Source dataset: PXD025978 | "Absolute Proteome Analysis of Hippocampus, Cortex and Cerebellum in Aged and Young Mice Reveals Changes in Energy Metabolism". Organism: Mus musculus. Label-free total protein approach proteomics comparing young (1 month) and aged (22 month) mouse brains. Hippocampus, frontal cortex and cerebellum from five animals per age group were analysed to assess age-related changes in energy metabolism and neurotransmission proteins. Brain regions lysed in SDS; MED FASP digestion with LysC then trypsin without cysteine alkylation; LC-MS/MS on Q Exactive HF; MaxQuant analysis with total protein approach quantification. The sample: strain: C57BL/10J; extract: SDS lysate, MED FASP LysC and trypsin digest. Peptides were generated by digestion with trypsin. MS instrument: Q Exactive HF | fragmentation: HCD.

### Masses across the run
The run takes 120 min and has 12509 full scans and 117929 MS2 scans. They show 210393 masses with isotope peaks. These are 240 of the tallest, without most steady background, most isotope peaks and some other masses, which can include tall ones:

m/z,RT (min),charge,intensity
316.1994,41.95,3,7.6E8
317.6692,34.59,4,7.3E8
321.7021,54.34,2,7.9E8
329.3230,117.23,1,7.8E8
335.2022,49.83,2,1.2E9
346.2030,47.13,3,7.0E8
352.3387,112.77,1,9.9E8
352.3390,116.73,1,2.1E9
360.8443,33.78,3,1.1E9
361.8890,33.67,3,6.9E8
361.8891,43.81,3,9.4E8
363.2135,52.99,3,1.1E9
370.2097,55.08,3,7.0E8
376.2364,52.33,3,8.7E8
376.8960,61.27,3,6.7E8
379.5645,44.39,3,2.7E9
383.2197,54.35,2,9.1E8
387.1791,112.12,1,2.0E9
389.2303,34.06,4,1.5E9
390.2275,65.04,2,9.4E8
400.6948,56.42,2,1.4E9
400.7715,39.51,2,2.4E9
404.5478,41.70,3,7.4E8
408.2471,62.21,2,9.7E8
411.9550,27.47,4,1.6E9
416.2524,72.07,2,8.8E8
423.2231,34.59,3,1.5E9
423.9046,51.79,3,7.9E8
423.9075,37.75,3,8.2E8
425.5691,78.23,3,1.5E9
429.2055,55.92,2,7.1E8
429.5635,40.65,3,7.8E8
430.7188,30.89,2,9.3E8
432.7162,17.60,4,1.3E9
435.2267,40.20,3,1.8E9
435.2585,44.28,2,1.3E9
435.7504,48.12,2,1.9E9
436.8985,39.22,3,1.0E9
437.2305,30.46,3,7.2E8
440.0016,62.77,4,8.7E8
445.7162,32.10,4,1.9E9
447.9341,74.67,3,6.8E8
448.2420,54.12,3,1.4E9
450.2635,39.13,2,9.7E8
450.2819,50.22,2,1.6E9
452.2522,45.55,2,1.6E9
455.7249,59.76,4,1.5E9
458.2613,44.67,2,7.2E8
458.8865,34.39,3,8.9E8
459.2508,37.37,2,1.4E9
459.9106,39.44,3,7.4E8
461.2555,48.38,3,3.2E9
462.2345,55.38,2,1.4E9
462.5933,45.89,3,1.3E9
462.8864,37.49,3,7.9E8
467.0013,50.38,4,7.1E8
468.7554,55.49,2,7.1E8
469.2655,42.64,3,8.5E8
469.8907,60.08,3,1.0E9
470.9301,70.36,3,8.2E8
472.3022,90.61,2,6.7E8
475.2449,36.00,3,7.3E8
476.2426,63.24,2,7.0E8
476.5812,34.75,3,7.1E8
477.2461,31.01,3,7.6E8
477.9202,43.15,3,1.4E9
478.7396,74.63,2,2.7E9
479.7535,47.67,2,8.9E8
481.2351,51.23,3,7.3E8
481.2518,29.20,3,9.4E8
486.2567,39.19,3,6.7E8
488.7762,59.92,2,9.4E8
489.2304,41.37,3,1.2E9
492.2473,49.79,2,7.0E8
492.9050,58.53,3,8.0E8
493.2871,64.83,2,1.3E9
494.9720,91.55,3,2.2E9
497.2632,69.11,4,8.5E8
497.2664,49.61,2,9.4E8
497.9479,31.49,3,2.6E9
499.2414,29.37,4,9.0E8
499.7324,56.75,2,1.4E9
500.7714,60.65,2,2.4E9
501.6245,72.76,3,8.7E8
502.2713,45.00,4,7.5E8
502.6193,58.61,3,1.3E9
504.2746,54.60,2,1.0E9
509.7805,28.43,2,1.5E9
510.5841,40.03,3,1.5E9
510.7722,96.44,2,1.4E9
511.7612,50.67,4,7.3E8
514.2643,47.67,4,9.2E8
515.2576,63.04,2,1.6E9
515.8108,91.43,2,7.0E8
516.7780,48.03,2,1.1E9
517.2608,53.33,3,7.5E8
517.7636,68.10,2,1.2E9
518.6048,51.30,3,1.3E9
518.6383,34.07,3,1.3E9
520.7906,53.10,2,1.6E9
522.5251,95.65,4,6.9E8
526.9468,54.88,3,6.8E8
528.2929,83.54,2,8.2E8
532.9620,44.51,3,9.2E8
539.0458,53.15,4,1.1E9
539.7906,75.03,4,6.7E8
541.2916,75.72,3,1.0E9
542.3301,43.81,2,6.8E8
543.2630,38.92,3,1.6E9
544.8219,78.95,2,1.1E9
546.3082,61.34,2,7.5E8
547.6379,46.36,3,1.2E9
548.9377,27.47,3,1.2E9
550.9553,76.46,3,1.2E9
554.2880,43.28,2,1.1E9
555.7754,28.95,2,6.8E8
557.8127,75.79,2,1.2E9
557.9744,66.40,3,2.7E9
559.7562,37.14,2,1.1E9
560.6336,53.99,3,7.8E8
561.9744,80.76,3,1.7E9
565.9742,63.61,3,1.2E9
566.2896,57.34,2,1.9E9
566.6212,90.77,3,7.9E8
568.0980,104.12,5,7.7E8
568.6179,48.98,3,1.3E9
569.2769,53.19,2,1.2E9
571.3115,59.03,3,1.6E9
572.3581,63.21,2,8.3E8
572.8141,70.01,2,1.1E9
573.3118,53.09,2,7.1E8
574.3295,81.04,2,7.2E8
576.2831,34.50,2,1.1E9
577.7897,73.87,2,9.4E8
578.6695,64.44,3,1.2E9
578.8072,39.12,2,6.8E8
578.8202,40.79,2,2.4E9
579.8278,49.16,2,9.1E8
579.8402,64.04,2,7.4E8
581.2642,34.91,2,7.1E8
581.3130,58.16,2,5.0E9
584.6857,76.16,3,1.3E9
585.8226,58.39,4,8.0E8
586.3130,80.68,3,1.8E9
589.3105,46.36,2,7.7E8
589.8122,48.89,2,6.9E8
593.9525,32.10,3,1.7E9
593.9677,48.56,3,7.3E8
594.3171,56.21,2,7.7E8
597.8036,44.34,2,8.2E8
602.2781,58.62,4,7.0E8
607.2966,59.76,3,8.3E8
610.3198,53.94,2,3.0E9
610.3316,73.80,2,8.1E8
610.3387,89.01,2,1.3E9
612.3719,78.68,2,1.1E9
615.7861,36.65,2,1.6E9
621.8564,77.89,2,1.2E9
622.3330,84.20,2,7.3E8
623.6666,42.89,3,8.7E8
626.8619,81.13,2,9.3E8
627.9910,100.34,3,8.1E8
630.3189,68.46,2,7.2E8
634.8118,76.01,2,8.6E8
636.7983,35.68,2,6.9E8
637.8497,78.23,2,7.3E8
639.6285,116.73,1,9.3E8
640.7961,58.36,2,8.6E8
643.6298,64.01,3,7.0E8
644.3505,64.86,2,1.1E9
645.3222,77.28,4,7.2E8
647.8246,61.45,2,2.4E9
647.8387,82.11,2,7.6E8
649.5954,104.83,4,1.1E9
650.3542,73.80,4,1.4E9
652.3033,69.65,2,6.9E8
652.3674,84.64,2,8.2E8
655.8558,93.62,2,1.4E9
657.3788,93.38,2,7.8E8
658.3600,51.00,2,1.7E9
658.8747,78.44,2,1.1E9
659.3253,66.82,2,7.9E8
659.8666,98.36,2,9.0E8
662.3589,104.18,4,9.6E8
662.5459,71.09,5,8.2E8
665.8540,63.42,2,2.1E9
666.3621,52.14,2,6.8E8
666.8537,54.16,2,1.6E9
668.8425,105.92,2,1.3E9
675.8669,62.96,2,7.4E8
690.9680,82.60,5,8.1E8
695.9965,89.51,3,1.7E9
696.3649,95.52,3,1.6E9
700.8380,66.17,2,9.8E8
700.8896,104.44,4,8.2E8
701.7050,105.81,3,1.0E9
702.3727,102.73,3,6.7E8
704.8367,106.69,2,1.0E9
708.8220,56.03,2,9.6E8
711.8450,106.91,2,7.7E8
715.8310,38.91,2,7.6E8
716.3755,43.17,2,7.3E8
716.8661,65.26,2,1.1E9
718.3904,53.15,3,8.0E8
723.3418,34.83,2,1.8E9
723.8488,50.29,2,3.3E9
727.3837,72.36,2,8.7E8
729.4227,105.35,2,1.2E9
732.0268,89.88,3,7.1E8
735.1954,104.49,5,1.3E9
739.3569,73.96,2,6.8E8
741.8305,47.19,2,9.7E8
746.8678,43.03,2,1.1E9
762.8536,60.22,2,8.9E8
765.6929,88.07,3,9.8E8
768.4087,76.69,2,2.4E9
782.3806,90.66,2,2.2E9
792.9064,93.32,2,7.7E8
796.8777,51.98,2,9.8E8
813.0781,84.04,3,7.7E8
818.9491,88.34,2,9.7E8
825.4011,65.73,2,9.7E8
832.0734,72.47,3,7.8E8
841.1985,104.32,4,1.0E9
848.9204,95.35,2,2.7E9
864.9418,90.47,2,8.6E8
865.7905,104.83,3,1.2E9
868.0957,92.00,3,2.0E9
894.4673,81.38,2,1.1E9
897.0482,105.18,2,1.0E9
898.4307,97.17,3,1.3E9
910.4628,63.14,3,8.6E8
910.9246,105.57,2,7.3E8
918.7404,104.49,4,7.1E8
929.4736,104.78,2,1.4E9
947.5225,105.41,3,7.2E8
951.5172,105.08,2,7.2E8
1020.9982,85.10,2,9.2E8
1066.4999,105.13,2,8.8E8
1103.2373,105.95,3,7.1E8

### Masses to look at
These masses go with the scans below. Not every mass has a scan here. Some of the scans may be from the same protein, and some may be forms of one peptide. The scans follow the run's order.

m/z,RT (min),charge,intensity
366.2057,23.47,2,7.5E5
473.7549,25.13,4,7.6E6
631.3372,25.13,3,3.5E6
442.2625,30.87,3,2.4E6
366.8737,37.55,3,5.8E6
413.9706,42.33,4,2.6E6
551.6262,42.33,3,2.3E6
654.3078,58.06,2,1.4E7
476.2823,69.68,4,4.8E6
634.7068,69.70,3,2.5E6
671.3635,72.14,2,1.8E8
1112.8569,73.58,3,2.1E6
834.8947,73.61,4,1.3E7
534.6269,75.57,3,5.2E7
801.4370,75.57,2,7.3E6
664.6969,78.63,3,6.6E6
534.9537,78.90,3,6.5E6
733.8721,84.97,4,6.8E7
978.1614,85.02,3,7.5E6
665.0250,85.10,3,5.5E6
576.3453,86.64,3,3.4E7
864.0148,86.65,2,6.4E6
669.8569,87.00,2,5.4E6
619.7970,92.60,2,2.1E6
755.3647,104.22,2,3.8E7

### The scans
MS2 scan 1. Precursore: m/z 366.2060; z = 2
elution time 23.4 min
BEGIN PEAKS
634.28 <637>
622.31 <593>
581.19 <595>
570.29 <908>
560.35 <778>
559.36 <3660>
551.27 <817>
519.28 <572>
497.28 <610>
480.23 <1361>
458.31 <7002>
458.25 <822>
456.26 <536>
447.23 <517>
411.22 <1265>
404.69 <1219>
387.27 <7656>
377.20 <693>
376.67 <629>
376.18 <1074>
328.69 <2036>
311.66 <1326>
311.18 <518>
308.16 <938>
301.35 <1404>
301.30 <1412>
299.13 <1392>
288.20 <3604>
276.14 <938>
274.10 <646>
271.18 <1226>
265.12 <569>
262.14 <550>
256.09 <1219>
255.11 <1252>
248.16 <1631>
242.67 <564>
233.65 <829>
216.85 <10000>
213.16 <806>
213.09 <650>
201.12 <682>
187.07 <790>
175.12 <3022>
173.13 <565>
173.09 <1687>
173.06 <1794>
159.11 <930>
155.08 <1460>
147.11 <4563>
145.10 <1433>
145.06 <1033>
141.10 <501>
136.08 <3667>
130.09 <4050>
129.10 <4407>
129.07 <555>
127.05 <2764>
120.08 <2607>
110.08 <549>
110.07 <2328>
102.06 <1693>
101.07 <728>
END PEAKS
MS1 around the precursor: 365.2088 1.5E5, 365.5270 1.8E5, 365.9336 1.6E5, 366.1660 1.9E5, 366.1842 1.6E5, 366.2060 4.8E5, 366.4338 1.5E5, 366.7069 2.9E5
Annotation: 175.12 (y1 +R) | 288.20 (y2 +L) | 387.27 (y3 +V) | 458.31 (y4 +A) | 559.36 (y5 +T) | 173.06 (b2 +GD) | 274.10 (b3 +T) | 271.18 (y2-NH3) | 328.69 (y6-H2O++) | 256.09 (b3-H2O) | 145.06 (a2)
Candidate peptides:
1. GDTAVLR | 0.98

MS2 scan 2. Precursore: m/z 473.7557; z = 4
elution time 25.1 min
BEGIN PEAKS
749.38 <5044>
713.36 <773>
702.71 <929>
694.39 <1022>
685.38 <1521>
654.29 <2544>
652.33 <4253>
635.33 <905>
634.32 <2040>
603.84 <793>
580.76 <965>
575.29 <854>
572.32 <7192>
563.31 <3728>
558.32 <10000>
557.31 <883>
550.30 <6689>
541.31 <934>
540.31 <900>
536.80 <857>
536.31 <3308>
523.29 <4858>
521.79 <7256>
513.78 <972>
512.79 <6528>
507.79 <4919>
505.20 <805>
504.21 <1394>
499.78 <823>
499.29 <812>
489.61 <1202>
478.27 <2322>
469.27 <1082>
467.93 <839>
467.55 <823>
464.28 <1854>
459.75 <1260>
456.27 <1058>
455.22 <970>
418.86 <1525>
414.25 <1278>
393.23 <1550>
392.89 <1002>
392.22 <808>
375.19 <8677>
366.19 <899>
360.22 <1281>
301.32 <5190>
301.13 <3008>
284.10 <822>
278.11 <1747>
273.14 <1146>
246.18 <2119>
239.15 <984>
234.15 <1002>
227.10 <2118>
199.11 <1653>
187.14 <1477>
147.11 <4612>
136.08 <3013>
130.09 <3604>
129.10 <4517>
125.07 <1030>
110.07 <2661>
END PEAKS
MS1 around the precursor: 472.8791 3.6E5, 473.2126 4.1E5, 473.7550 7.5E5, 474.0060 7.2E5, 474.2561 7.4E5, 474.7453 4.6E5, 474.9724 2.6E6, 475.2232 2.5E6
Annotation: 147.11 (y1 +K) | 246.18 (y2 +V) | 360.22 (y3 +N) | 523.29 (y4 +Y) | 652.33 (y5 +E) | 749.38 (y6 +P) | 375.19 (y6++) | 414.25 (b4) | 478.27 (b9++) | 521.79 (b10++ +S) | 572.32 (b11++ +T) | 129.10 (y1-H2O) | 130.09 (y1-NH3) | 634.32 (y5-H2O) | 366.19 (y6-H2O++) | 239.15 (b2-NH3) | 469.27 (b9-H2O++) | 512.79 (b10-H2O++) | 563.31 (b11-H2O++) | 199.11 (internal-TP) | 227.10 (internal-PE) | 278.11 (internal-YN) | 504.21 (internal-PEYN) | 136.08 (Imm-Y)
Candidate peptides:
1. VRSAVQRGTSTPEYNVK | 0.99

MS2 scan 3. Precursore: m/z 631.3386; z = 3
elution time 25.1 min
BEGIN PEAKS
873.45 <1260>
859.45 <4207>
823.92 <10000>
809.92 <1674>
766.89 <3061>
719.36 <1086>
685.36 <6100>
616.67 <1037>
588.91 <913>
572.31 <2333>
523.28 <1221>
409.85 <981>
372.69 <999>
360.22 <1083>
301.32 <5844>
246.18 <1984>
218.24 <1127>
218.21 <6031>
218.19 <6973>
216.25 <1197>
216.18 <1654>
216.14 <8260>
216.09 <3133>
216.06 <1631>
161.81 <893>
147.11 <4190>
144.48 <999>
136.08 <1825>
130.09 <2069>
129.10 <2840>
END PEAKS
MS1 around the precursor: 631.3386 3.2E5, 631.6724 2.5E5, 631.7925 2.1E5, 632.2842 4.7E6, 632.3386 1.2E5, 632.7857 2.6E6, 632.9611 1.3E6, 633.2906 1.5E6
The same neutral mass as scan 2, in a different charge state and at about the same time. Recurring here: that scan's b11++, y1, y2, y3 and y4.
Annotation: 147.11 (y1 +K) | 246.18 (y2 +V) | 360.22 (y3 +N) | 523.28 (y4 +Y) | 572.31 (b11++) | 685.36 (b13++ +PE) | 766.89 (b14++ +Y) | 823.92 (b15++ +N) | 873.45 (b16++ +V) | 129.10 (y1-H2O) | 130.09 (y1-NH3) | 809.92 (y15-H2O++) | 136.08 (Imm-Y)
Candidate peptides:
1. VRSAVQRGTSTPEYNVK | 0.90

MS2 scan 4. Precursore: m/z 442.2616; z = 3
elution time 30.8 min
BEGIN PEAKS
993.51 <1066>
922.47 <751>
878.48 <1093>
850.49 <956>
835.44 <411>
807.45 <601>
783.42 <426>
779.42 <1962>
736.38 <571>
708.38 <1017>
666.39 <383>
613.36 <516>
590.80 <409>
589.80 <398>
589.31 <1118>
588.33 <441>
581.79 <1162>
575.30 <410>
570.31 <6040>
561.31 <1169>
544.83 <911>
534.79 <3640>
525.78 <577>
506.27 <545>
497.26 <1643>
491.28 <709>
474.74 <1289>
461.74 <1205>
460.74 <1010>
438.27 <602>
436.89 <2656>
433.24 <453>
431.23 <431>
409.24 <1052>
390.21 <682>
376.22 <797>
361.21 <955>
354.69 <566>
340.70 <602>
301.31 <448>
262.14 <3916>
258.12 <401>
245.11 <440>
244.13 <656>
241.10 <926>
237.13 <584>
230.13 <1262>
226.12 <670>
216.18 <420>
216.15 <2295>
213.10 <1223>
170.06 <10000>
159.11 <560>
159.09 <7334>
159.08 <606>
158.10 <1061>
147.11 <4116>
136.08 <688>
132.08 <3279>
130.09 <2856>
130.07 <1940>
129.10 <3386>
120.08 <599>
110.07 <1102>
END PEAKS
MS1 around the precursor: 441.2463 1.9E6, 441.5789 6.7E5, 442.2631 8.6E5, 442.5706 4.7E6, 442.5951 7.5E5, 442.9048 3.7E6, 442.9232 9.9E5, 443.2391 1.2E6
Annotation: 147.11 (y1 +K) | 544.83 (y11++) | 613.36 (y12++ +H) | 409.24 (y12+++) | 237.13 (b2 +VH) | 129.10 (y1-H2O) | 130.09 (y1-NH3) | 110.07 (Imm-H)
Candidate peptides:
1. VHSRGGLISASIK | 0.90

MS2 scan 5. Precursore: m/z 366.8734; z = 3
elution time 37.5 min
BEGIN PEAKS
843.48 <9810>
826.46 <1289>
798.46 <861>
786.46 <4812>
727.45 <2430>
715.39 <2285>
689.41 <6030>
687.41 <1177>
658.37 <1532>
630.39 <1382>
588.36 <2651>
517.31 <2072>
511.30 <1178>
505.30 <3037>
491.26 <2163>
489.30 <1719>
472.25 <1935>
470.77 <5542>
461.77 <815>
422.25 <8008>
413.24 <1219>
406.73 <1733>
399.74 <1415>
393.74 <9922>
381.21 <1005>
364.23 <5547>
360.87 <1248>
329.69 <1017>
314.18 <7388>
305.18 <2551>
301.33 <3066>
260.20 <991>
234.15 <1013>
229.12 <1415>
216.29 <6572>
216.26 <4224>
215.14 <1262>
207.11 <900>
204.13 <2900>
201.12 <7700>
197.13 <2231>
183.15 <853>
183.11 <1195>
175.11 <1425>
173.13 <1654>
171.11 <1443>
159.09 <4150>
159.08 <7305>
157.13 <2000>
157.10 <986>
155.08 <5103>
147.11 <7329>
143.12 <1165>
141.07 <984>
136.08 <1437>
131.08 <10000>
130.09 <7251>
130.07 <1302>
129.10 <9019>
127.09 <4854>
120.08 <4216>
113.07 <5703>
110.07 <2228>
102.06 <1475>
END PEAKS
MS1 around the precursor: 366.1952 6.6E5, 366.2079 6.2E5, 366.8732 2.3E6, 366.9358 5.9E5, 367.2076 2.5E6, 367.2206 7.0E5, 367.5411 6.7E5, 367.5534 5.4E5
Annotation: 147.11 (y1 +K) | 489.30 (y3 +RW) | 588.36 (y4 +V) | 689.41 (y5 +T) | 786.46 (y6 +P) | 393.74 (y6++) | 843.48 (y7 +G) | 422.25 (y7++) | 470.77 (y8++ +P) | 314.18 (y8+++) | 159.08 (b2 +GT) | 129.10 (y1-H2O) | 130.09 (y1-NH3) | 826.46 (y7-NH3) | 413.24 (y7-H2O++) | 461.77 (y8-H2O++) | 141.07 (b2-H2O) | 131.08 (a2) | 360.87 (p-H2O+++) | 127.09 (internal-PG-CO) | 155.08 (internal-PG) | 173.13 (internal-TV-CO) | 183.11 (internal-TV-H2O) | 201.12 (internal-TV) | 159.09 (Imm-W)
Candidate peptides:
1. GTPGPTVRWK | 0.99

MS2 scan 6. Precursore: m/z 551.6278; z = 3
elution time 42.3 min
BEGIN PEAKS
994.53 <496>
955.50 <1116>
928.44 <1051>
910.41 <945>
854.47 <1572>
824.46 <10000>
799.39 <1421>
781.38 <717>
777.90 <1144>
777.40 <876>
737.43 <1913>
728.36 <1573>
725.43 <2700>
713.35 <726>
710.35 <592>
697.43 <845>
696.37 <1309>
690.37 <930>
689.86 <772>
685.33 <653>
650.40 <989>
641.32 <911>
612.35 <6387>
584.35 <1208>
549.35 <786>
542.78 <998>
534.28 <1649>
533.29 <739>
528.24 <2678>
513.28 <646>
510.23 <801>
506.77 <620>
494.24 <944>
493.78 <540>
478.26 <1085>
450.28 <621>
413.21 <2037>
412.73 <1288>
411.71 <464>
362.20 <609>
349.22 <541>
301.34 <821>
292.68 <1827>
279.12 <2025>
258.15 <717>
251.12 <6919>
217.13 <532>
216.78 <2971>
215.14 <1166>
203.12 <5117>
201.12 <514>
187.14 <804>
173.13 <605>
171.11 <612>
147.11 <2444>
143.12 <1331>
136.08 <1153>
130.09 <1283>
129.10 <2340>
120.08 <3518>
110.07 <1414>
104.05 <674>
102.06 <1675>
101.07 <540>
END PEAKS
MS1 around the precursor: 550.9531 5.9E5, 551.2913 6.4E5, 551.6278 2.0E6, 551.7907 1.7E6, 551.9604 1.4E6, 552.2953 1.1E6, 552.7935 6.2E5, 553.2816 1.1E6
Annotation: 147.11 (y1 +K) | 413.21 (y3 +HE) | 513.28 (b5) | 612.35 (b6 +V) | 725.43 (b7 +I) | 854.47 (b8 +E) | 129.10 (y1-H2O) | 130.09 (y1-NH3) | 258.15 (y2-H2O) | 510.23 (y4-NH3) | 710.35 (y6-NH3) | 781.38 (y7-NH3) | 994.53 (b10-H2O) | 584.35 (a6) | 697.43 (a7) | 102.06 (Imm-E) | 110.07 (Imm-H)
Candidate peptides:
1. AIRDGVIEASINHEK at M+1 | 0.90
Likely also present: FMSSTVFRK/2 at m/z 551.79, with 279.12 (b2) | 450.28 (y3) | 549.35 (y4) | 650.40 (y5) | 737.43 (y6) | 824.46 (y7) | 955.50 (y8)

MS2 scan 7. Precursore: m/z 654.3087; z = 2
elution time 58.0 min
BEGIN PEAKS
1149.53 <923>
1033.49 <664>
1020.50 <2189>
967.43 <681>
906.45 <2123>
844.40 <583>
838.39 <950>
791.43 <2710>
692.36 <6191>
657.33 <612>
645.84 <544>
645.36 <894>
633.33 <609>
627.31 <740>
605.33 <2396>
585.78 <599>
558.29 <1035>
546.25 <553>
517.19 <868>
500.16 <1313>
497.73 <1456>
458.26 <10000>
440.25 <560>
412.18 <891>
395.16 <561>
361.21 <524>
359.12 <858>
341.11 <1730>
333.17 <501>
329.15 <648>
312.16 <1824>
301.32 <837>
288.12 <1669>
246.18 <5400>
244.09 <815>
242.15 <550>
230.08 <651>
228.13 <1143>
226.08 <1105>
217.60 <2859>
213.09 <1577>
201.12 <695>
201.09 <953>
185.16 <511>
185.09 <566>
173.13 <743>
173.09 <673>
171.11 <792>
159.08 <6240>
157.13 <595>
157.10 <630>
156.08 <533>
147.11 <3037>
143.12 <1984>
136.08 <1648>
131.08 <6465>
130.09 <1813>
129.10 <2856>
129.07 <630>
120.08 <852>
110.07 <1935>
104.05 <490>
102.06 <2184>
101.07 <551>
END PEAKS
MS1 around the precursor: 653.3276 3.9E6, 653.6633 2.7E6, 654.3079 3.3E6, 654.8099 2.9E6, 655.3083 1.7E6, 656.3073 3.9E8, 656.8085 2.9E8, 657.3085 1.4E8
Annotation: 147.11 (y1 +K) | 246.18 (y2 +V) | 361.21 (y3 +D) | 458.26 (y4 +P) | 605.33 (y5 +F) | 692.36 (y6 +S) | 791.43 (y7 +V) | 906.45 (y8 +D) | 1020.50 (y9 +N) | 1149.53 (y10 +E) | 159.08 (b2 +SA) | 288.12 (b3 +E) | 517.19 (b5 +ND) | 129.10 (y1-H2O) | 130.09 (y1-NH3) | 440.25 (y4-H2O) | 500.16 (b5-NH3) | 131.08 (a2) | 173.09 (internal-AE-CO) | 185.09 (internal-PD-CO) | 201.09 (internal-AE) | 213.09 (internal-PD) | 226.08 (internal-EN-H2O) | 230.08 (internal-ND) | 244.09 (internal-EN) | 312.16 (internal-PDV) | 329.15 (internal-NDV) | 341.11 (internal-END-H2O) | 359.12 (internal-END) | 102.06 (Imm-E) | 120.08 (Imm-F)
Candidate peptides:
1. SAENDVSFPDVK | 0.99

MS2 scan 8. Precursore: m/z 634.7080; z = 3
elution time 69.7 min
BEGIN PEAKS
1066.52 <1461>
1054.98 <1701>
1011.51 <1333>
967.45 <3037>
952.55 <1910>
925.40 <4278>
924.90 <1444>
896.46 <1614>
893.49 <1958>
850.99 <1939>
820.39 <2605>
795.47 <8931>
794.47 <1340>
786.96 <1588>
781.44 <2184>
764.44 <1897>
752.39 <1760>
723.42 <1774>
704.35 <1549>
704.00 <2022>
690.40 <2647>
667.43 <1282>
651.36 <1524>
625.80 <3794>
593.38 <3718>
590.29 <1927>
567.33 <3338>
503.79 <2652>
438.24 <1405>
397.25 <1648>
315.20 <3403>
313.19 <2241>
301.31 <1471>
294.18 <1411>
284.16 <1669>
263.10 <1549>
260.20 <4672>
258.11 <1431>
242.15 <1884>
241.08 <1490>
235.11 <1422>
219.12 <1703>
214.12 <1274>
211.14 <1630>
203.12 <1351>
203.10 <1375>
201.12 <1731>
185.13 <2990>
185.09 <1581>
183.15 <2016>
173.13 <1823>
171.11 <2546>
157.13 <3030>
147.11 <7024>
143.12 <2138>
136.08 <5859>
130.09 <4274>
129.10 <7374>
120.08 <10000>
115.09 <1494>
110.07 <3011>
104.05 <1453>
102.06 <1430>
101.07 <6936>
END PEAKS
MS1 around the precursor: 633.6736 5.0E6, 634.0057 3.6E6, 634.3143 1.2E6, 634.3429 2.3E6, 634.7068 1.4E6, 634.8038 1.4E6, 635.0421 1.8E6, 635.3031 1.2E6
Annotation: 147.11 (y1 +K) | 260.20 (y2 +L) | 952.55 (y7) | 690.40 (y11++) | 795.47 (y13++ +PI) | 185.13 (b2 +LA) | 313.19 (b3 +Q) | 129.10 (y1-H2O) | 130.09 (y1-NH3) | 786.96 (y13-NH3++) | 850.99 (y14-NH3++) | 157.13 (a2) | 101.07 (Imm-Q) | 110.07 (Imm-H)
Candidate peptides:
1. LAQPITVQVWNHRVLK | 0.90

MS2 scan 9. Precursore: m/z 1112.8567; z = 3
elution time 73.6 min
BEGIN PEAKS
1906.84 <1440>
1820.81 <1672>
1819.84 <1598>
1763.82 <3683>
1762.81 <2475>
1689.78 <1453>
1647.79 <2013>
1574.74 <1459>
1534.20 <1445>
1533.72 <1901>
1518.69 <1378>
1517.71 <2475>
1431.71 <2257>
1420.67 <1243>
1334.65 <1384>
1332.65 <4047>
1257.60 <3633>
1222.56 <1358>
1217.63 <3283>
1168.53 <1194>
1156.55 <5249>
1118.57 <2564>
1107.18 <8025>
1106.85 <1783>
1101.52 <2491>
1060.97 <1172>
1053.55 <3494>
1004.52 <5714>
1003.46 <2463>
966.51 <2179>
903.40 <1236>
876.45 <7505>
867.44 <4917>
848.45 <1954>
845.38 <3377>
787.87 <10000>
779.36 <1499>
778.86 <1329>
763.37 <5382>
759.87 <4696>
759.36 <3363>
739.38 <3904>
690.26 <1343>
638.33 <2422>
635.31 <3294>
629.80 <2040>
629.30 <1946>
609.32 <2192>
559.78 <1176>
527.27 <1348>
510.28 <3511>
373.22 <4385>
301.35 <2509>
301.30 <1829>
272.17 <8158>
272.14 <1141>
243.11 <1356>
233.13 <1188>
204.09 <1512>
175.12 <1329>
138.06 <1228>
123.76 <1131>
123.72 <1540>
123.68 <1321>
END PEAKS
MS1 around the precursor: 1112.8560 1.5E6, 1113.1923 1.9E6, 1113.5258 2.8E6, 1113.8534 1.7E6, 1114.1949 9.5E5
Annotation: 175.12 (y1 +R) | 272.17 (y2 +P) | 373.22 (y3 +T) | 510.28 (y4 +H) | 638.33 (y5 +Q) | 739.38 (y6 +T) | 867.44 (y7 +Q) | 966.51 (y8 +V) | 1053.55 (y9 +S) | 527.27 (y9++) | 1156.55 (y10 +C) | 1257.60 (y11 +T) | 629.30 (y11++) | 1420.67 (y12 +Y) | 1517.71 (y13 +P) | 759.36 (y13++) | 1574.74 (y14 +G) | 787.87 (y14++) | 1689.78 (y15 +D) | 845.38 (y15++) | 272.14 (b2 +RD) | 635.31 (b5 +YSL) | 763.37 (b6 +Q) | 876.45 (b7 +I) | 1004.52 (b8 +Q) | 1118.57 (b9 +N) | 559.78 (b9++) | 1217.63 (b10 +V) | 609.32 (b10++) | 1332.65 (b11 +D) | 1431.71 (b12 +V) | 1647.79 (b14 +TD) | 1762.81 (b15 +D) | 1819.84 (b16 +G) | 778.86 (y14-H2O++) | 779.36 (y14-NH3++) | 1222.56 (y22-NH3++) | 1101.52 (b9-NH3) | 1106.85 (p-H2O+++) | 1107.18 (p-NH3+++) | 243.11 (internal-QN) | 629.80 (y11++ iso1) | 759.87 (y13++ iso1) | 1763.82 (b15 iso1)
Candidate peptides:
1. RDYSLQIQNVDVTDDGPYTCSVQTQHTPR | 0.99

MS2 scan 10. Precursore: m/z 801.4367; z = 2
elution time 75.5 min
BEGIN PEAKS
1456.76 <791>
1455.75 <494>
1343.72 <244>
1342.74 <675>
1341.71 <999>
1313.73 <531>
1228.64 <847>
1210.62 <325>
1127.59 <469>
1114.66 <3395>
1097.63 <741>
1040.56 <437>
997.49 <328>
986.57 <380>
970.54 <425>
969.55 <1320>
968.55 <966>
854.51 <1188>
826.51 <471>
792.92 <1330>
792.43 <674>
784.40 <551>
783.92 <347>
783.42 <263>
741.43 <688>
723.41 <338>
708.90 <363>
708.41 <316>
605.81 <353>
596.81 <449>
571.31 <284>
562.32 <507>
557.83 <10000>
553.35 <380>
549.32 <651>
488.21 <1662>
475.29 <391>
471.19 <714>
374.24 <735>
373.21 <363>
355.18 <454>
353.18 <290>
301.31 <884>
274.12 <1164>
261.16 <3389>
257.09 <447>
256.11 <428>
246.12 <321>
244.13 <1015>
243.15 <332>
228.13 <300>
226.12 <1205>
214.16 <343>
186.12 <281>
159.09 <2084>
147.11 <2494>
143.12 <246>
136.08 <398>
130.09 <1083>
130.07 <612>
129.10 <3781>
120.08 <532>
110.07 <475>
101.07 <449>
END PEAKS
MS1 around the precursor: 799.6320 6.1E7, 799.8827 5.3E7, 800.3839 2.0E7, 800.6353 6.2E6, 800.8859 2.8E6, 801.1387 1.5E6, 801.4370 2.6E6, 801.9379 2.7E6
Annotation: 147.11 (y1 +K) | 261.16 (y2 +N) | 374.24 (y3 +L) | 475.29 (y4 +T) | 562.32 (y5 +S) | 1114.66 (y10) | 557.83 (y10++) | 708.41 (y13++ +SVD) | 274.12 (b2 +WS) | 488.21 (b4 +VD) | 1040.56 (b9) | 1127.59 (b10 +S) | 1228.64 (b11 +T) | 1341.71 (b12 +L) | 1455.75 (b13 +N) | 129.10 (y1-H2O) | 130.09 (y1-NH3) | 243.15 (y2-H2O) | 244.13 (y2-NH3) | 373.21 (y7-NH3++) | 1097.63 (y10-NH3) | 549.32 (y10-NH3++) | 256.11 (b2-H2O) | 355.18 (b3-H2O) | 1210.62 (b11-H2O) | 605.81 (b11-H2O++) | 246.12 (a2) | 1313.73 (a12) | 792.43 (p-H2O++) | 792.92 (p-NH3++) | 228.13 (internal-LN) | 553.35 (internal-PRVSI) | 159.09 (Imm-W) | 1456.76 (b13 iso1)
Candidate peptides:
1. WSVDPRVSISTLNK | 0.99

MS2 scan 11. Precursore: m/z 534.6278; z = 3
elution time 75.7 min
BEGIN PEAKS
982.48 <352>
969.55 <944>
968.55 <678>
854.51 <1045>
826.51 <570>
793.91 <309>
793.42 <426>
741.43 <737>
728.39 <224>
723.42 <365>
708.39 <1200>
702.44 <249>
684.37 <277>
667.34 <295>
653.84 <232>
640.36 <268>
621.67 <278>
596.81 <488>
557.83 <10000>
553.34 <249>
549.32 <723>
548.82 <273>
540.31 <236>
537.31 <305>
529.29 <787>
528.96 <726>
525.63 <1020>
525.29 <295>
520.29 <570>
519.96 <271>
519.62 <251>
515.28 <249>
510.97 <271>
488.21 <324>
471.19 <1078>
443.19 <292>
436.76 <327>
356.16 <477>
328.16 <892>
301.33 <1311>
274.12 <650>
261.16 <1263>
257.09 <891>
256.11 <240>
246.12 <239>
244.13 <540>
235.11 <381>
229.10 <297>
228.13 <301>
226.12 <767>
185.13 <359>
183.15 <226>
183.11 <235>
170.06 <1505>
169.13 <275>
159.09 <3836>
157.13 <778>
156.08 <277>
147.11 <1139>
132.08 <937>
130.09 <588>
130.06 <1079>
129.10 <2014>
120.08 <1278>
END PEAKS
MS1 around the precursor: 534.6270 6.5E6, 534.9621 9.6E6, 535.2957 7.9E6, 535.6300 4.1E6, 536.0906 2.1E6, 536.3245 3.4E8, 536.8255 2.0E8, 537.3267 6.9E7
The same neutral mass as scan 10, in a different charge state and at about the same time. Shared peaks include that scan's b2, b4, y1, y2, y10++ and y13++.
Annotation: 147.11 (y1 +K) | 261.16 (y2 +N) | 557.83 (y10++) | 708.39 (y13++ +SVD) | 274.12 (b2 +WS) | 488.21 (b4 +VD) | 129.10 (y1-H2O) | 130.09 (y1-NH3) | 244.13 (y2-NH3) | 548.82 (y10-H2O++) | 549.32 (y10-NH3++) | 256.11 (b2-H2O) | 246.12 (a2) | 228.13 (internal-LN) | 553.34 (internal-PRVSI) | 159.09 (Imm-W)
Candidate peptides:
1. WSVDPRVSISTLNK | 0.90

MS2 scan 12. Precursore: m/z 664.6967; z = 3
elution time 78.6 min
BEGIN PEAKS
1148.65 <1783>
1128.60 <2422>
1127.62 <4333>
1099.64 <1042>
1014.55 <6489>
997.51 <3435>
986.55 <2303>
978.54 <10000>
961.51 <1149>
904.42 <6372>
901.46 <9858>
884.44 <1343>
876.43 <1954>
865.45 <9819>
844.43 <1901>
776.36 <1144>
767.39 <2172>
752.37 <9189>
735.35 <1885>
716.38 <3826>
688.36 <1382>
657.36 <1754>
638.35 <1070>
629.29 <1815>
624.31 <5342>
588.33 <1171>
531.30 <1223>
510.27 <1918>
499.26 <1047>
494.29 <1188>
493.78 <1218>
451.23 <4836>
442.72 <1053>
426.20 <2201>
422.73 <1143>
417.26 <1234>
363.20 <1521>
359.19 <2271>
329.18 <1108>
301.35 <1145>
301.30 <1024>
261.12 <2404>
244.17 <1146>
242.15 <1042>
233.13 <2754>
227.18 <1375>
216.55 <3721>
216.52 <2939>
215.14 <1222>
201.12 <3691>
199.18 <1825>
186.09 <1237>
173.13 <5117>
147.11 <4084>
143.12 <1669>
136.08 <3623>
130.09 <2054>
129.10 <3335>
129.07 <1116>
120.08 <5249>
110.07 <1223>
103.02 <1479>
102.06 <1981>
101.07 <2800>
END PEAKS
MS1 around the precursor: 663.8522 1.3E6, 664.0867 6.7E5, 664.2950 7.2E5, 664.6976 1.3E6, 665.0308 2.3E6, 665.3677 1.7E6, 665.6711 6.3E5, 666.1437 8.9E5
Annotation: 363.20 (y3 +STR) | 510.27 (y4 +F) | 624.31 (y5 +N) | 752.37 (y6 +Q) | 865.45 (y7 +I) | 978.54 (y8 +I) | 1148.65 (y10 +GI) | 417.26 (b3 +RLF) | 531.30 (b4 +N) | 588.33 (b5 +G) | 716.38 (b6 +Q) | 844.43 (b7 +Q) | 422.73 (b7++) | 901.46 (b8 +G) | 451.23 (b8++) | 1014.55 (b9 +I) | 735.35 (y6-NH3) | 961.51 (y8-NH3) | 884.44 (b8-NH3) | 442.72 (b8-NH3++) | 499.26 (b9-NH3++) | 986.55 (a9) | 186.09 (internal-GQ) | 199.18 (internal-II-CO) | 227.18 (internal-II) | 242.15 (internal-IQ) | 101.07 (Imm-Q) | 120.08 (Imm-F)
Candidate peptides:
1. RLFNGQQGIIIQNFSTR | 0.99

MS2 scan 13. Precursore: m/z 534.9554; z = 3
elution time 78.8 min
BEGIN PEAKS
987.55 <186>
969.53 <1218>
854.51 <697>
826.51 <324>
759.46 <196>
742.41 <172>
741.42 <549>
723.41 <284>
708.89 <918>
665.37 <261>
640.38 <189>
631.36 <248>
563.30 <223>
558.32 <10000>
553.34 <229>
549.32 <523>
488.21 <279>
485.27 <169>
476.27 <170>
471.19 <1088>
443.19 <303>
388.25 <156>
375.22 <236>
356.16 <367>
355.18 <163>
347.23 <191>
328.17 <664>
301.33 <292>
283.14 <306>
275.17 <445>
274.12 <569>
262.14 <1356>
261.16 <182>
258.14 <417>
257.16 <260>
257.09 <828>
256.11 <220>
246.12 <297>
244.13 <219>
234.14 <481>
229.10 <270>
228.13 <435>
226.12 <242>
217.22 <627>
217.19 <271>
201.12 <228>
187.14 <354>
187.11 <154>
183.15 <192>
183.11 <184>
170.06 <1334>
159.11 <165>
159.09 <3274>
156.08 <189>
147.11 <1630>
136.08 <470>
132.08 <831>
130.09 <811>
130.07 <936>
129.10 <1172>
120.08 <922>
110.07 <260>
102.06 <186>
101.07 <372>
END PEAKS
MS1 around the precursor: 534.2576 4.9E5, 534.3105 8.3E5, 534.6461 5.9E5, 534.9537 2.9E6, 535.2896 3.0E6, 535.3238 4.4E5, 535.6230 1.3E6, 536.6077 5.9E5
Relative to scan 11, this peptide measures about 0.98 Da heavier. Recurring here: that scan's b2, b4 and y1. Shifted by that mass, divided by the ion's charge: that scan's y2 to 262.14, y10++ to 558.32, y13++ to 708.89.
Annotation: 147.11 (y1 +K) | 262.14 (y2 +N[Deamidated]) | 375.22 (y3 +L) | 476.27 (y4 +T) | 563.30 (y5 +S) | 558.32 (y10++) | 665.37 (y12++ +VD) | 708.89 (y13++ +S) | 274.12 (b2 +WS) | 488.21 (b4 +VD) | 129.10 (y1-H2O) | 130.09 (y1-NH3) | 244.13 (y2-H2O) | 549.32 (y10-H2O++) | 256.11 (b2-H2O) | 355.18 (b3-H2O) | 246.12 (a2) | 159.11 (internal-SV-CO) | 183.11 (internal-SI-H2O) | 187.11 (internal-SV) | 201.12 (internal-SI) | 553.34 (internal-PRVSI) | 640.38 (internal-PRVSIS) | 159.09 (Imm-W)
Candidate peptides:
1. WSVDPRVSISTLN[Deamidated]K | 0.99

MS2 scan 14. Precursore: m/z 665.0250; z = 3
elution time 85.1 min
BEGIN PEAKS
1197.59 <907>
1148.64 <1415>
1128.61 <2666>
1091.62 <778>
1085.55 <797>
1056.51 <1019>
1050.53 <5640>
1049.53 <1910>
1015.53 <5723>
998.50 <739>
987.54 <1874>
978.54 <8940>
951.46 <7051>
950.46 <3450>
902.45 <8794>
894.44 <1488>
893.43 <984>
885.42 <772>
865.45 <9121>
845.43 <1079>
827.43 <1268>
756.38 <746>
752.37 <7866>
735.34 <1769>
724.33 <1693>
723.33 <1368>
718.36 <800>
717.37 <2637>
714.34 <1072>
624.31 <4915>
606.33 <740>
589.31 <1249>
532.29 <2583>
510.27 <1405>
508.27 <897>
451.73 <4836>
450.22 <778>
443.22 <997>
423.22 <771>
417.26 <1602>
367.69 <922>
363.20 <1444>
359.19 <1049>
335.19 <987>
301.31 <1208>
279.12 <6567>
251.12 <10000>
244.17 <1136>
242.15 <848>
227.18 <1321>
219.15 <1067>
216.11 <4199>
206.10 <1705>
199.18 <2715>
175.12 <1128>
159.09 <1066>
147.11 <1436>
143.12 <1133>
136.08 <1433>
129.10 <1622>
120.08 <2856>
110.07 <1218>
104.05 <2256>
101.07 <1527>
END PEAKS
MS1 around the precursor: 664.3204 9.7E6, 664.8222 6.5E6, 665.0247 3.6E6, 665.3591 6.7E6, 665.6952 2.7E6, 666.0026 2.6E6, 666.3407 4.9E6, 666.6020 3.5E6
Compared with scan 12, this peptide measures about 0.98 Da heavier. Shared peaks include scan 12's b3, y3, y4, y5, y6, y7, y8 and y10. Shifted by that mass, divided by the ion's charge: that scan's b4 to 532.29, b5 to 589.31, b6 to 717.37, b7 to 845.43, b7++ to 423.22.
Annotation: 175.12 (y1 +R) | 363.20 (y3 +ST) | 510.27 (y4 +F) | 624.31 (y5 +N) | 752.37 (y6 +Q) | 865.45 (y7 +I) | 978.54 (y8 +I) | 1091.62 (y9 +I) | 1148.64 (y10 +G) | 417.26 (b3 +RLF) | 532.29 (b4 +N[Deamidated]) | 589.31 (b5 +G) | 717.37 (b6 +Q) | 359.19 (b6++) | 845.43 (b7 +Q) | 423.22 (b7++) | 902.45 (b8 +G) | 451.73 (b8++) | 1015.53 (b9 +I) | 508.27 (b9++) | 1128.61 (b10 +I) | 735.34 (y6-NH3) | 885.42 (b8-NH3) | 443.22 (b8-NH3++) | 998.50 (b9-NH3) | 987.54 (a9) | 199.18 (internal-II-CO) | 227.18 (internal-II) | 242.15 (internal-IQ) | 101.07 (Imm-Q) | 120.08 (Imm-F)
Candidate peptides:
1. RLFN[Deamidated]GQQGIIIQNFSTR | 0.98

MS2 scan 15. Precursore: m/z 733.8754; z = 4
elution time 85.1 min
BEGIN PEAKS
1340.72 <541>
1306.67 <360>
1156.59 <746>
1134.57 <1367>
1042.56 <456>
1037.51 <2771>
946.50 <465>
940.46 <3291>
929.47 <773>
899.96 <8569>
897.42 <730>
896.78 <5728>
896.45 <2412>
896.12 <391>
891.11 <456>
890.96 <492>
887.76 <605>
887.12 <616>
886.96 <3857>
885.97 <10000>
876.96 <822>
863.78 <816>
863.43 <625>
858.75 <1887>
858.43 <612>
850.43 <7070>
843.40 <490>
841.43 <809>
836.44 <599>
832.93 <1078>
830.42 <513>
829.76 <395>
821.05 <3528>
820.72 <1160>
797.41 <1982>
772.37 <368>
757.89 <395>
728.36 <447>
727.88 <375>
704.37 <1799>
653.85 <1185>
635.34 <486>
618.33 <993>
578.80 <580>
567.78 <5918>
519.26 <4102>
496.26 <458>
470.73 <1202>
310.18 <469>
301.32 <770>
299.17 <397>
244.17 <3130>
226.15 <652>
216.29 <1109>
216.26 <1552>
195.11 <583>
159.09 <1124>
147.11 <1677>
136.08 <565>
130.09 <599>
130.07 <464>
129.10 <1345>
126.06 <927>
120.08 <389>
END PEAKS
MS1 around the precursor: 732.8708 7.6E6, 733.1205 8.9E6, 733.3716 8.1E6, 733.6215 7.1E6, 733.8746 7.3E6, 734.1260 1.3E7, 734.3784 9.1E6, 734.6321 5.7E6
Annotation: 147.11 (y1 +K) | 310.18 (y2 +Y) | 496.26 (y3 +W) | 772.37 (y5 +FE) | 843.40 (y6 +A) | 940.46 (y7 +P) | 470.73 (y7++) | 1037.51 (y8 +P) | 519.26 (y8++) | 1134.57 (y9 +P) | 567.78 (y9++) | 797.41 (y22+++) | 829.76 (y23+++ +P) | 863.43 (y24+++ +T) | 896.45 (y25+++ +V) | 757.89 (b15++) | 850.43 (b18++ +GAG) | 899.96 (b19++ +V) | 929.47 (b27+++) | 129.10 (y1-H2O) | 130.09 (y1-NH3) | 841.43 (b18-H2O++) | 890.96 (b19-H2O++) | 195.11 (internal-PP) | 120.08 (Imm-F) | 136.08 (Imm-Y) | 159.09 (Imm-W)
Candidate peptides:
1. SGTVTPGRSGLIRCEGAGVPPPAFEWYK | 0.99

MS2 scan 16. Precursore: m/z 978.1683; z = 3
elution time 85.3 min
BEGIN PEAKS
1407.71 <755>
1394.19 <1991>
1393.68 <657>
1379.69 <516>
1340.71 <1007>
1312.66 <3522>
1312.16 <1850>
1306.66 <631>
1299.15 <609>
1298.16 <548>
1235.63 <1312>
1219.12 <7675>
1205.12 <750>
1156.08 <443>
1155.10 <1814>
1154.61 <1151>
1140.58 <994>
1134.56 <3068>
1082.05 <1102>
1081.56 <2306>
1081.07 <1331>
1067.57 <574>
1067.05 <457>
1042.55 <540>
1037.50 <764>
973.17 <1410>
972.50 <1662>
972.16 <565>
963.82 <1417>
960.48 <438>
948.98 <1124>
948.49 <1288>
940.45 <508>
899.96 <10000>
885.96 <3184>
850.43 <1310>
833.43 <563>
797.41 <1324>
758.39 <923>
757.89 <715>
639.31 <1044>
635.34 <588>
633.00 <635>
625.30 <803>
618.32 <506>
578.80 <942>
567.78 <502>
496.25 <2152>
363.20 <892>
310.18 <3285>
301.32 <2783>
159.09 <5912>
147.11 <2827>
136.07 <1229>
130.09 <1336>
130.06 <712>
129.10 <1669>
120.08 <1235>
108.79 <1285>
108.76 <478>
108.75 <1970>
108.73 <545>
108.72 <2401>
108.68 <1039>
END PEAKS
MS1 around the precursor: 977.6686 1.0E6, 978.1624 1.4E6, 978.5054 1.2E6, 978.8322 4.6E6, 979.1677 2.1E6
Same neutral mass as scan 15, at another charge and at about the same time. Recurring here: that scan's b19++, y1, y2, y3, y7, y8, y9 and y9++.
Annotation: 147.11 (y1 +K) | 310.18 (y2 +Y) | 496.25 (y3 +W) | 625.30 (y4 +E) | 940.45 (y7 +PAF) | 1037.50 (y8 +P) | 1134.56 (y9 +P) | 567.78 (y9++) | 960.48 (y17++) | 757.89 (b15++) | 850.43 (b18++ +GAG) | 899.96 (b19++ +V) | 948.49 (b20++ +P) | 1081.07 (b23++ +PPA) | 1154.61 (b24++ +F) | 1219.12 (b25++ +E) | 1312.16 (b26++ +W) | 1393.68 (b27++ +Y) | 129.10 (y1-H2O) | 130.09 (y1-NH3) | 1235.63 (y23-NH3++) | 972.16 (p-H2O+++) | 363.20 (internal-PPPA) | 639.31 (internal-PPPAFE) | 120.08 (Imm-F) | 136.07 (Imm-Y) | 159.09 (Imm-W) | 758.39 (b15++ iso1) | 1312.66 (b26++ iso1) | 1394.19 (b27++ iso1)
Candidate peptides:
1. SGTVTPGRSGLIRCEGAGVPPPAFEWYK | 0.90

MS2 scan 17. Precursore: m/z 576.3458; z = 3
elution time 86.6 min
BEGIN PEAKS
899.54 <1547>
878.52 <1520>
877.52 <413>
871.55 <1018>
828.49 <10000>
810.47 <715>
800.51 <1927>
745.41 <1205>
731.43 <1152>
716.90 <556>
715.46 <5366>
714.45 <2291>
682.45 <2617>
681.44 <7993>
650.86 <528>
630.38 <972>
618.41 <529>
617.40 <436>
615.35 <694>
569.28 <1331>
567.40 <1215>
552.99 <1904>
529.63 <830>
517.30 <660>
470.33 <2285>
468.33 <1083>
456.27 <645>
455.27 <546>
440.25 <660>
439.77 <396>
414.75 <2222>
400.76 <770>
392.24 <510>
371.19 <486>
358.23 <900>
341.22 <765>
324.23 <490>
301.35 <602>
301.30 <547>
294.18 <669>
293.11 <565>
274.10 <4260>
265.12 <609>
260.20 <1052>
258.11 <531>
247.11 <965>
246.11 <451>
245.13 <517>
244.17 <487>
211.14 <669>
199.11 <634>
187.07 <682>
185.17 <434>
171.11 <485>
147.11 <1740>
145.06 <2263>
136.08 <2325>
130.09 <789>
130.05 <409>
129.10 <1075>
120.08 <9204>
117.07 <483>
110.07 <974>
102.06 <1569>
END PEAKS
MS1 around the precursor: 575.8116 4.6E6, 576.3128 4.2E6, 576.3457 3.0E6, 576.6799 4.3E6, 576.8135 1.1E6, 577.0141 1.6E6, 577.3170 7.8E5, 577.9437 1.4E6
Annotation: 147.11 (y1 +K) | 260.20 (y2 +I) | 517.30 (y4 +QE) | 630.38 (y5 +I) | 731.43 (y6 +T) | 414.75 (y7++ +P) | 468.33 (b4) | 567.40 (b5 +V) | 681.44 (b6 +N) | 341.22 (b6++) | 899.54 (b8 +FA) | 129.10 (y1-H2O) | 130.09 (y1-NH3) | 810.47 (y7-H2O) | 120.08 (b2-NH3++) | 871.55 (a8) | 171.11 (internal-PT-CO) | 199.11 (internal-PT) | 258.11 (internal-QE) | 371.19 (internal-IQE) | 102.06 (Imm-E)
Candidate peptides:
1. VRVIVNFAPTIQEIK | 0.99

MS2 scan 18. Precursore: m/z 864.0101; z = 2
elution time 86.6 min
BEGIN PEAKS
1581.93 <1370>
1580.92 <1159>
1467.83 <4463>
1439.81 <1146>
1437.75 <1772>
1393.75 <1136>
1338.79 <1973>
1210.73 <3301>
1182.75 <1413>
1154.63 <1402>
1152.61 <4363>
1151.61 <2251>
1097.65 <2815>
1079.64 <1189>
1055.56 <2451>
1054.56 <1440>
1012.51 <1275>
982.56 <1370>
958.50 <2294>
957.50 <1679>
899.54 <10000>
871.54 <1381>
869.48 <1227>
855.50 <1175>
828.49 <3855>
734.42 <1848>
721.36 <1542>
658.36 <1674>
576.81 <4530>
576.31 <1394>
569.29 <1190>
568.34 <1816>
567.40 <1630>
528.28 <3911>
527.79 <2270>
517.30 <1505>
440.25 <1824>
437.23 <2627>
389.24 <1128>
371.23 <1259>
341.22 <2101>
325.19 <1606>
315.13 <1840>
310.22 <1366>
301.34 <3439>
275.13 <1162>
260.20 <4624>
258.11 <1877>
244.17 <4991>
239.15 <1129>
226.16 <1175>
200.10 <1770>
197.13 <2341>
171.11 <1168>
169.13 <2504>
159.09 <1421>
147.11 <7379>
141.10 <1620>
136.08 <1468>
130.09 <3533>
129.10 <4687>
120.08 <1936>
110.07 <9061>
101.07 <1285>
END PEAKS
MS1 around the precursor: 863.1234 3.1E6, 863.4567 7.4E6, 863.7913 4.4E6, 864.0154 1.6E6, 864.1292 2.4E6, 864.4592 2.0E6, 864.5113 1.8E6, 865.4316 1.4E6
Same neutral mass as scan 17, at another charge and at about the same time. Recurring here: scan 17's b5, b8, y1, y2 and y4.
Annotation: 147.11 (y1 +K) | 260.20 (y2 +I) | 389.24 (y3 +E) | 517.30 (y4 +Q) | 828.49 (y7 +PTI) | 567.40 (b5) | 899.54 (b8 +NFA) | 1097.65 (b10 +PT) | 1210.73 (b11 +I) | 1338.79 (b12 +Q) | 1467.83 (b13 +E) | 734.42 (b13++) | 1580.92 (b14 +I) | 129.10 (y1-H2O) | 130.09 (y1-NH3) | 371.23 (y3-H2O) | 239.15 (b2-NH3) | 1079.64 (b10-H2O) | 855.50 (p-NH3++) | 440.25 (internal-PTIQ) | 569.29 (internal-PTIQE) | 101.07 (Imm-Q) | 120.08 (Imm-F) | 1581.93 (b14 iso1)
Candidate peptides:
1. VRVIVNFAPTIQEIK | 0.99

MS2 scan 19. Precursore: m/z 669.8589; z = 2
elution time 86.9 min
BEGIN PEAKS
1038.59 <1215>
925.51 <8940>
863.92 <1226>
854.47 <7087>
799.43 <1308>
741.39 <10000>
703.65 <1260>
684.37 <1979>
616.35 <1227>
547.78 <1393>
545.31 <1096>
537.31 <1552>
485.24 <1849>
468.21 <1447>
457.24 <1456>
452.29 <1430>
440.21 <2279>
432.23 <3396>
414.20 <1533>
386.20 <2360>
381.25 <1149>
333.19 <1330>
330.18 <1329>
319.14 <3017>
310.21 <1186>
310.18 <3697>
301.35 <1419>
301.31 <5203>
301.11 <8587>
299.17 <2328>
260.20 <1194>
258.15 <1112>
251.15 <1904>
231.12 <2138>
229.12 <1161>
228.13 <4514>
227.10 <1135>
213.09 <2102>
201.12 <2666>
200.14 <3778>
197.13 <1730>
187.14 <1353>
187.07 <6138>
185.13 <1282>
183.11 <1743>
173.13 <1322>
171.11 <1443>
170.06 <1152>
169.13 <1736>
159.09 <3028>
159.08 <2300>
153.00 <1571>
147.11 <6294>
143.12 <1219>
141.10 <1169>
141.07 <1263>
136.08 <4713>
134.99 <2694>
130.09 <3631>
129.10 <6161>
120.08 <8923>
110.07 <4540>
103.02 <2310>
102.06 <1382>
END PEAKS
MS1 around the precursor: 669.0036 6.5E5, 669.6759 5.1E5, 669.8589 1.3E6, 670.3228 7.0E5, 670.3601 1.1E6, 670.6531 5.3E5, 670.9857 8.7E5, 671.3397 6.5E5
Annotation: 147.11 (y1 +K) | 310.18 (y2 +Y) | 537.31 (y4 +NI) | 684.37 (y5 +F) | 741.39 (y6 +G) | 854.47 (y7 +I) | 925.51 (y8 +A) | 1038.59 (y9 +L) | 187.07 (b2 +GE) | 301.11 (b3 +N) | 414.20 (b4 +L) | 485.24 (b5 +A) | 129.10 (y1-H2O) | 130.09 (y1-NH3) | 468.21 (b5-NH3) | 159.08 (a2) | 386.20 (a4) | 457.24 (a5) | 143.12 (internal-IG-CO) | 171.11 (internal-IG) | 185.13 (internal-LA) | 200.14 (internal-NL-CO) | 228.13 (internal-NL) | 299.17 (internal-NLA) | 319.14 (internal-GFN) | 432.23 (internal-IGFN) | 102.06 (Imm-E) | 120.08 (Imm-F) | 136.08 (Imm-Y)
Candidate peptides:
1. GENLAIGFNIYK | 0.99

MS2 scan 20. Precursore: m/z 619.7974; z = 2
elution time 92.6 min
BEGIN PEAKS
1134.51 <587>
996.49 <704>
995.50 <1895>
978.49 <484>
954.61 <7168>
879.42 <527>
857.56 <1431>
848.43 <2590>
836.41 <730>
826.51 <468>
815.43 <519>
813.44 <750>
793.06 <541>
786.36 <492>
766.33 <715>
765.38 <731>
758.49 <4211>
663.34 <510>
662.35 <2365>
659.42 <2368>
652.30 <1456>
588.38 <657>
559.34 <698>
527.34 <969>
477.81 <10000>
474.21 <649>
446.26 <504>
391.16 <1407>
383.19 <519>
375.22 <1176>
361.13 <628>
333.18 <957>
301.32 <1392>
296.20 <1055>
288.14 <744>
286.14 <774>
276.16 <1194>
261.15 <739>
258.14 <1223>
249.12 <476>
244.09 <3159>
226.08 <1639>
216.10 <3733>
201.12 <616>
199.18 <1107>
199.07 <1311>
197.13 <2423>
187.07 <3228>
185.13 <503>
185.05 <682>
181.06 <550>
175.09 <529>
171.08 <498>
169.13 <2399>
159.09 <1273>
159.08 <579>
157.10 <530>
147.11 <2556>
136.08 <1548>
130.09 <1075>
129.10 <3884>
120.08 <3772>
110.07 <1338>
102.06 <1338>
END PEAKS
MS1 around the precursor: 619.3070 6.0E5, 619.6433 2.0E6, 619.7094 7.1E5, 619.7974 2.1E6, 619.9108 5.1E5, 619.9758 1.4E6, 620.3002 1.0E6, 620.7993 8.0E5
Annotation: 147.11 (y1 +K) | 276.16 (y2 +E) | 375.22 (y3 +V) | 559.34 (y5 +AL) | 662.35 (y6 +C) | 848.43 (y7 +W) | 995.50 (y8 +F) | 244.09 (b2 +NE) | 391.16 (b3 +F) | 129.10 (y1-H2O) | 130.09 (y1-NH3) | 258.14 (y2-H2O) | 226.08 (b2-H2O) | 216.10 (a2) | 288.14 (internal-CAL) | 102.06 (Imm-E) | 120.08 (Imm-F) | 159.09 (Imm-W)
Candidate peptides:
1. NEFWCALVEK | 0.99

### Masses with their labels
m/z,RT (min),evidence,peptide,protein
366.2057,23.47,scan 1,GDTAVLR,Negr1
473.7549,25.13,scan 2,VRSAVQRGTSTPEYNVK,Capn5
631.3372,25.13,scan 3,VRSAVQRGTSTPEYNVK,Capn5
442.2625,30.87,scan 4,VHSRGGLISASIK,Capn5
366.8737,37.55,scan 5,GTPGPTVRWK,Capn5
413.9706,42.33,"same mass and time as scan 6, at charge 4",AIRDGVIEASINHEK at M+1,Psmd3
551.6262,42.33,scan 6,AIRDGVIEASINHEK at M+1,Psmd3
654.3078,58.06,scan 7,SAENDVSFPDVK,Negr1
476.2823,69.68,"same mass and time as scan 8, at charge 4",LAQPITVQVWNHRVLK,Capn5
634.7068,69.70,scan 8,LAQPITVQVWNHRVLK,Capn5
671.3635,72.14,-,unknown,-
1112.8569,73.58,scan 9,RDYSLQIQNVDVTDDGPYTCSVQTQHTPR,Negr1
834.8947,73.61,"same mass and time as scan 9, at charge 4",RDYSLQIQNVDVTDDGPYTCSVQTQHTPR,Negr1
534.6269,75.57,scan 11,WSVDPRVSISTLNK,Negr1
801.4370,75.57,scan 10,WSVDPRVSISTLNK,Negr1
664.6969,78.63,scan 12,RLFNGQQGIIIQNFSTR,Negr1
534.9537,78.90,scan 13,WSVDPRVSISTLN[Deamidated]K,Negr1
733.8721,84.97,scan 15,SGTVTPGRSGLIRCEGAGVPPPAFEWYK,Negr1
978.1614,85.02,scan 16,SGTVTPGRSGLIRCEGAGVPPPAFEWYK,Negr1
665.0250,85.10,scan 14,RLFN[Deamidated]GQQGIIIQNFSTR,Negr1
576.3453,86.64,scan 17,VRVIVNFAPTIQEIK,Negr1
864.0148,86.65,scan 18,VRVIVNFAPTIQEIK,Negr1
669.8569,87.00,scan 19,GENLAIGFNIYK,a variant or close relative of Capn5
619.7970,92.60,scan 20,NEFWCALVEK,Capn5
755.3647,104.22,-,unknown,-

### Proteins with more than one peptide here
- Scans 1, 7, 9, 10, 11, 12, 13, 14, 15, 16, 17 and 18: 7 peptides of Neuronal growth regulator 1 (Negr1, Q80Z24). These scans cover residues 47-53, 79-121, 198-209, 211-253 and 257-273 of its 348 residues.
- Scans 2, 3, 4, 5, 8, 19 and 20: 6 peptides of Calpain-5 (Capn5, O08688) or of its close relatives.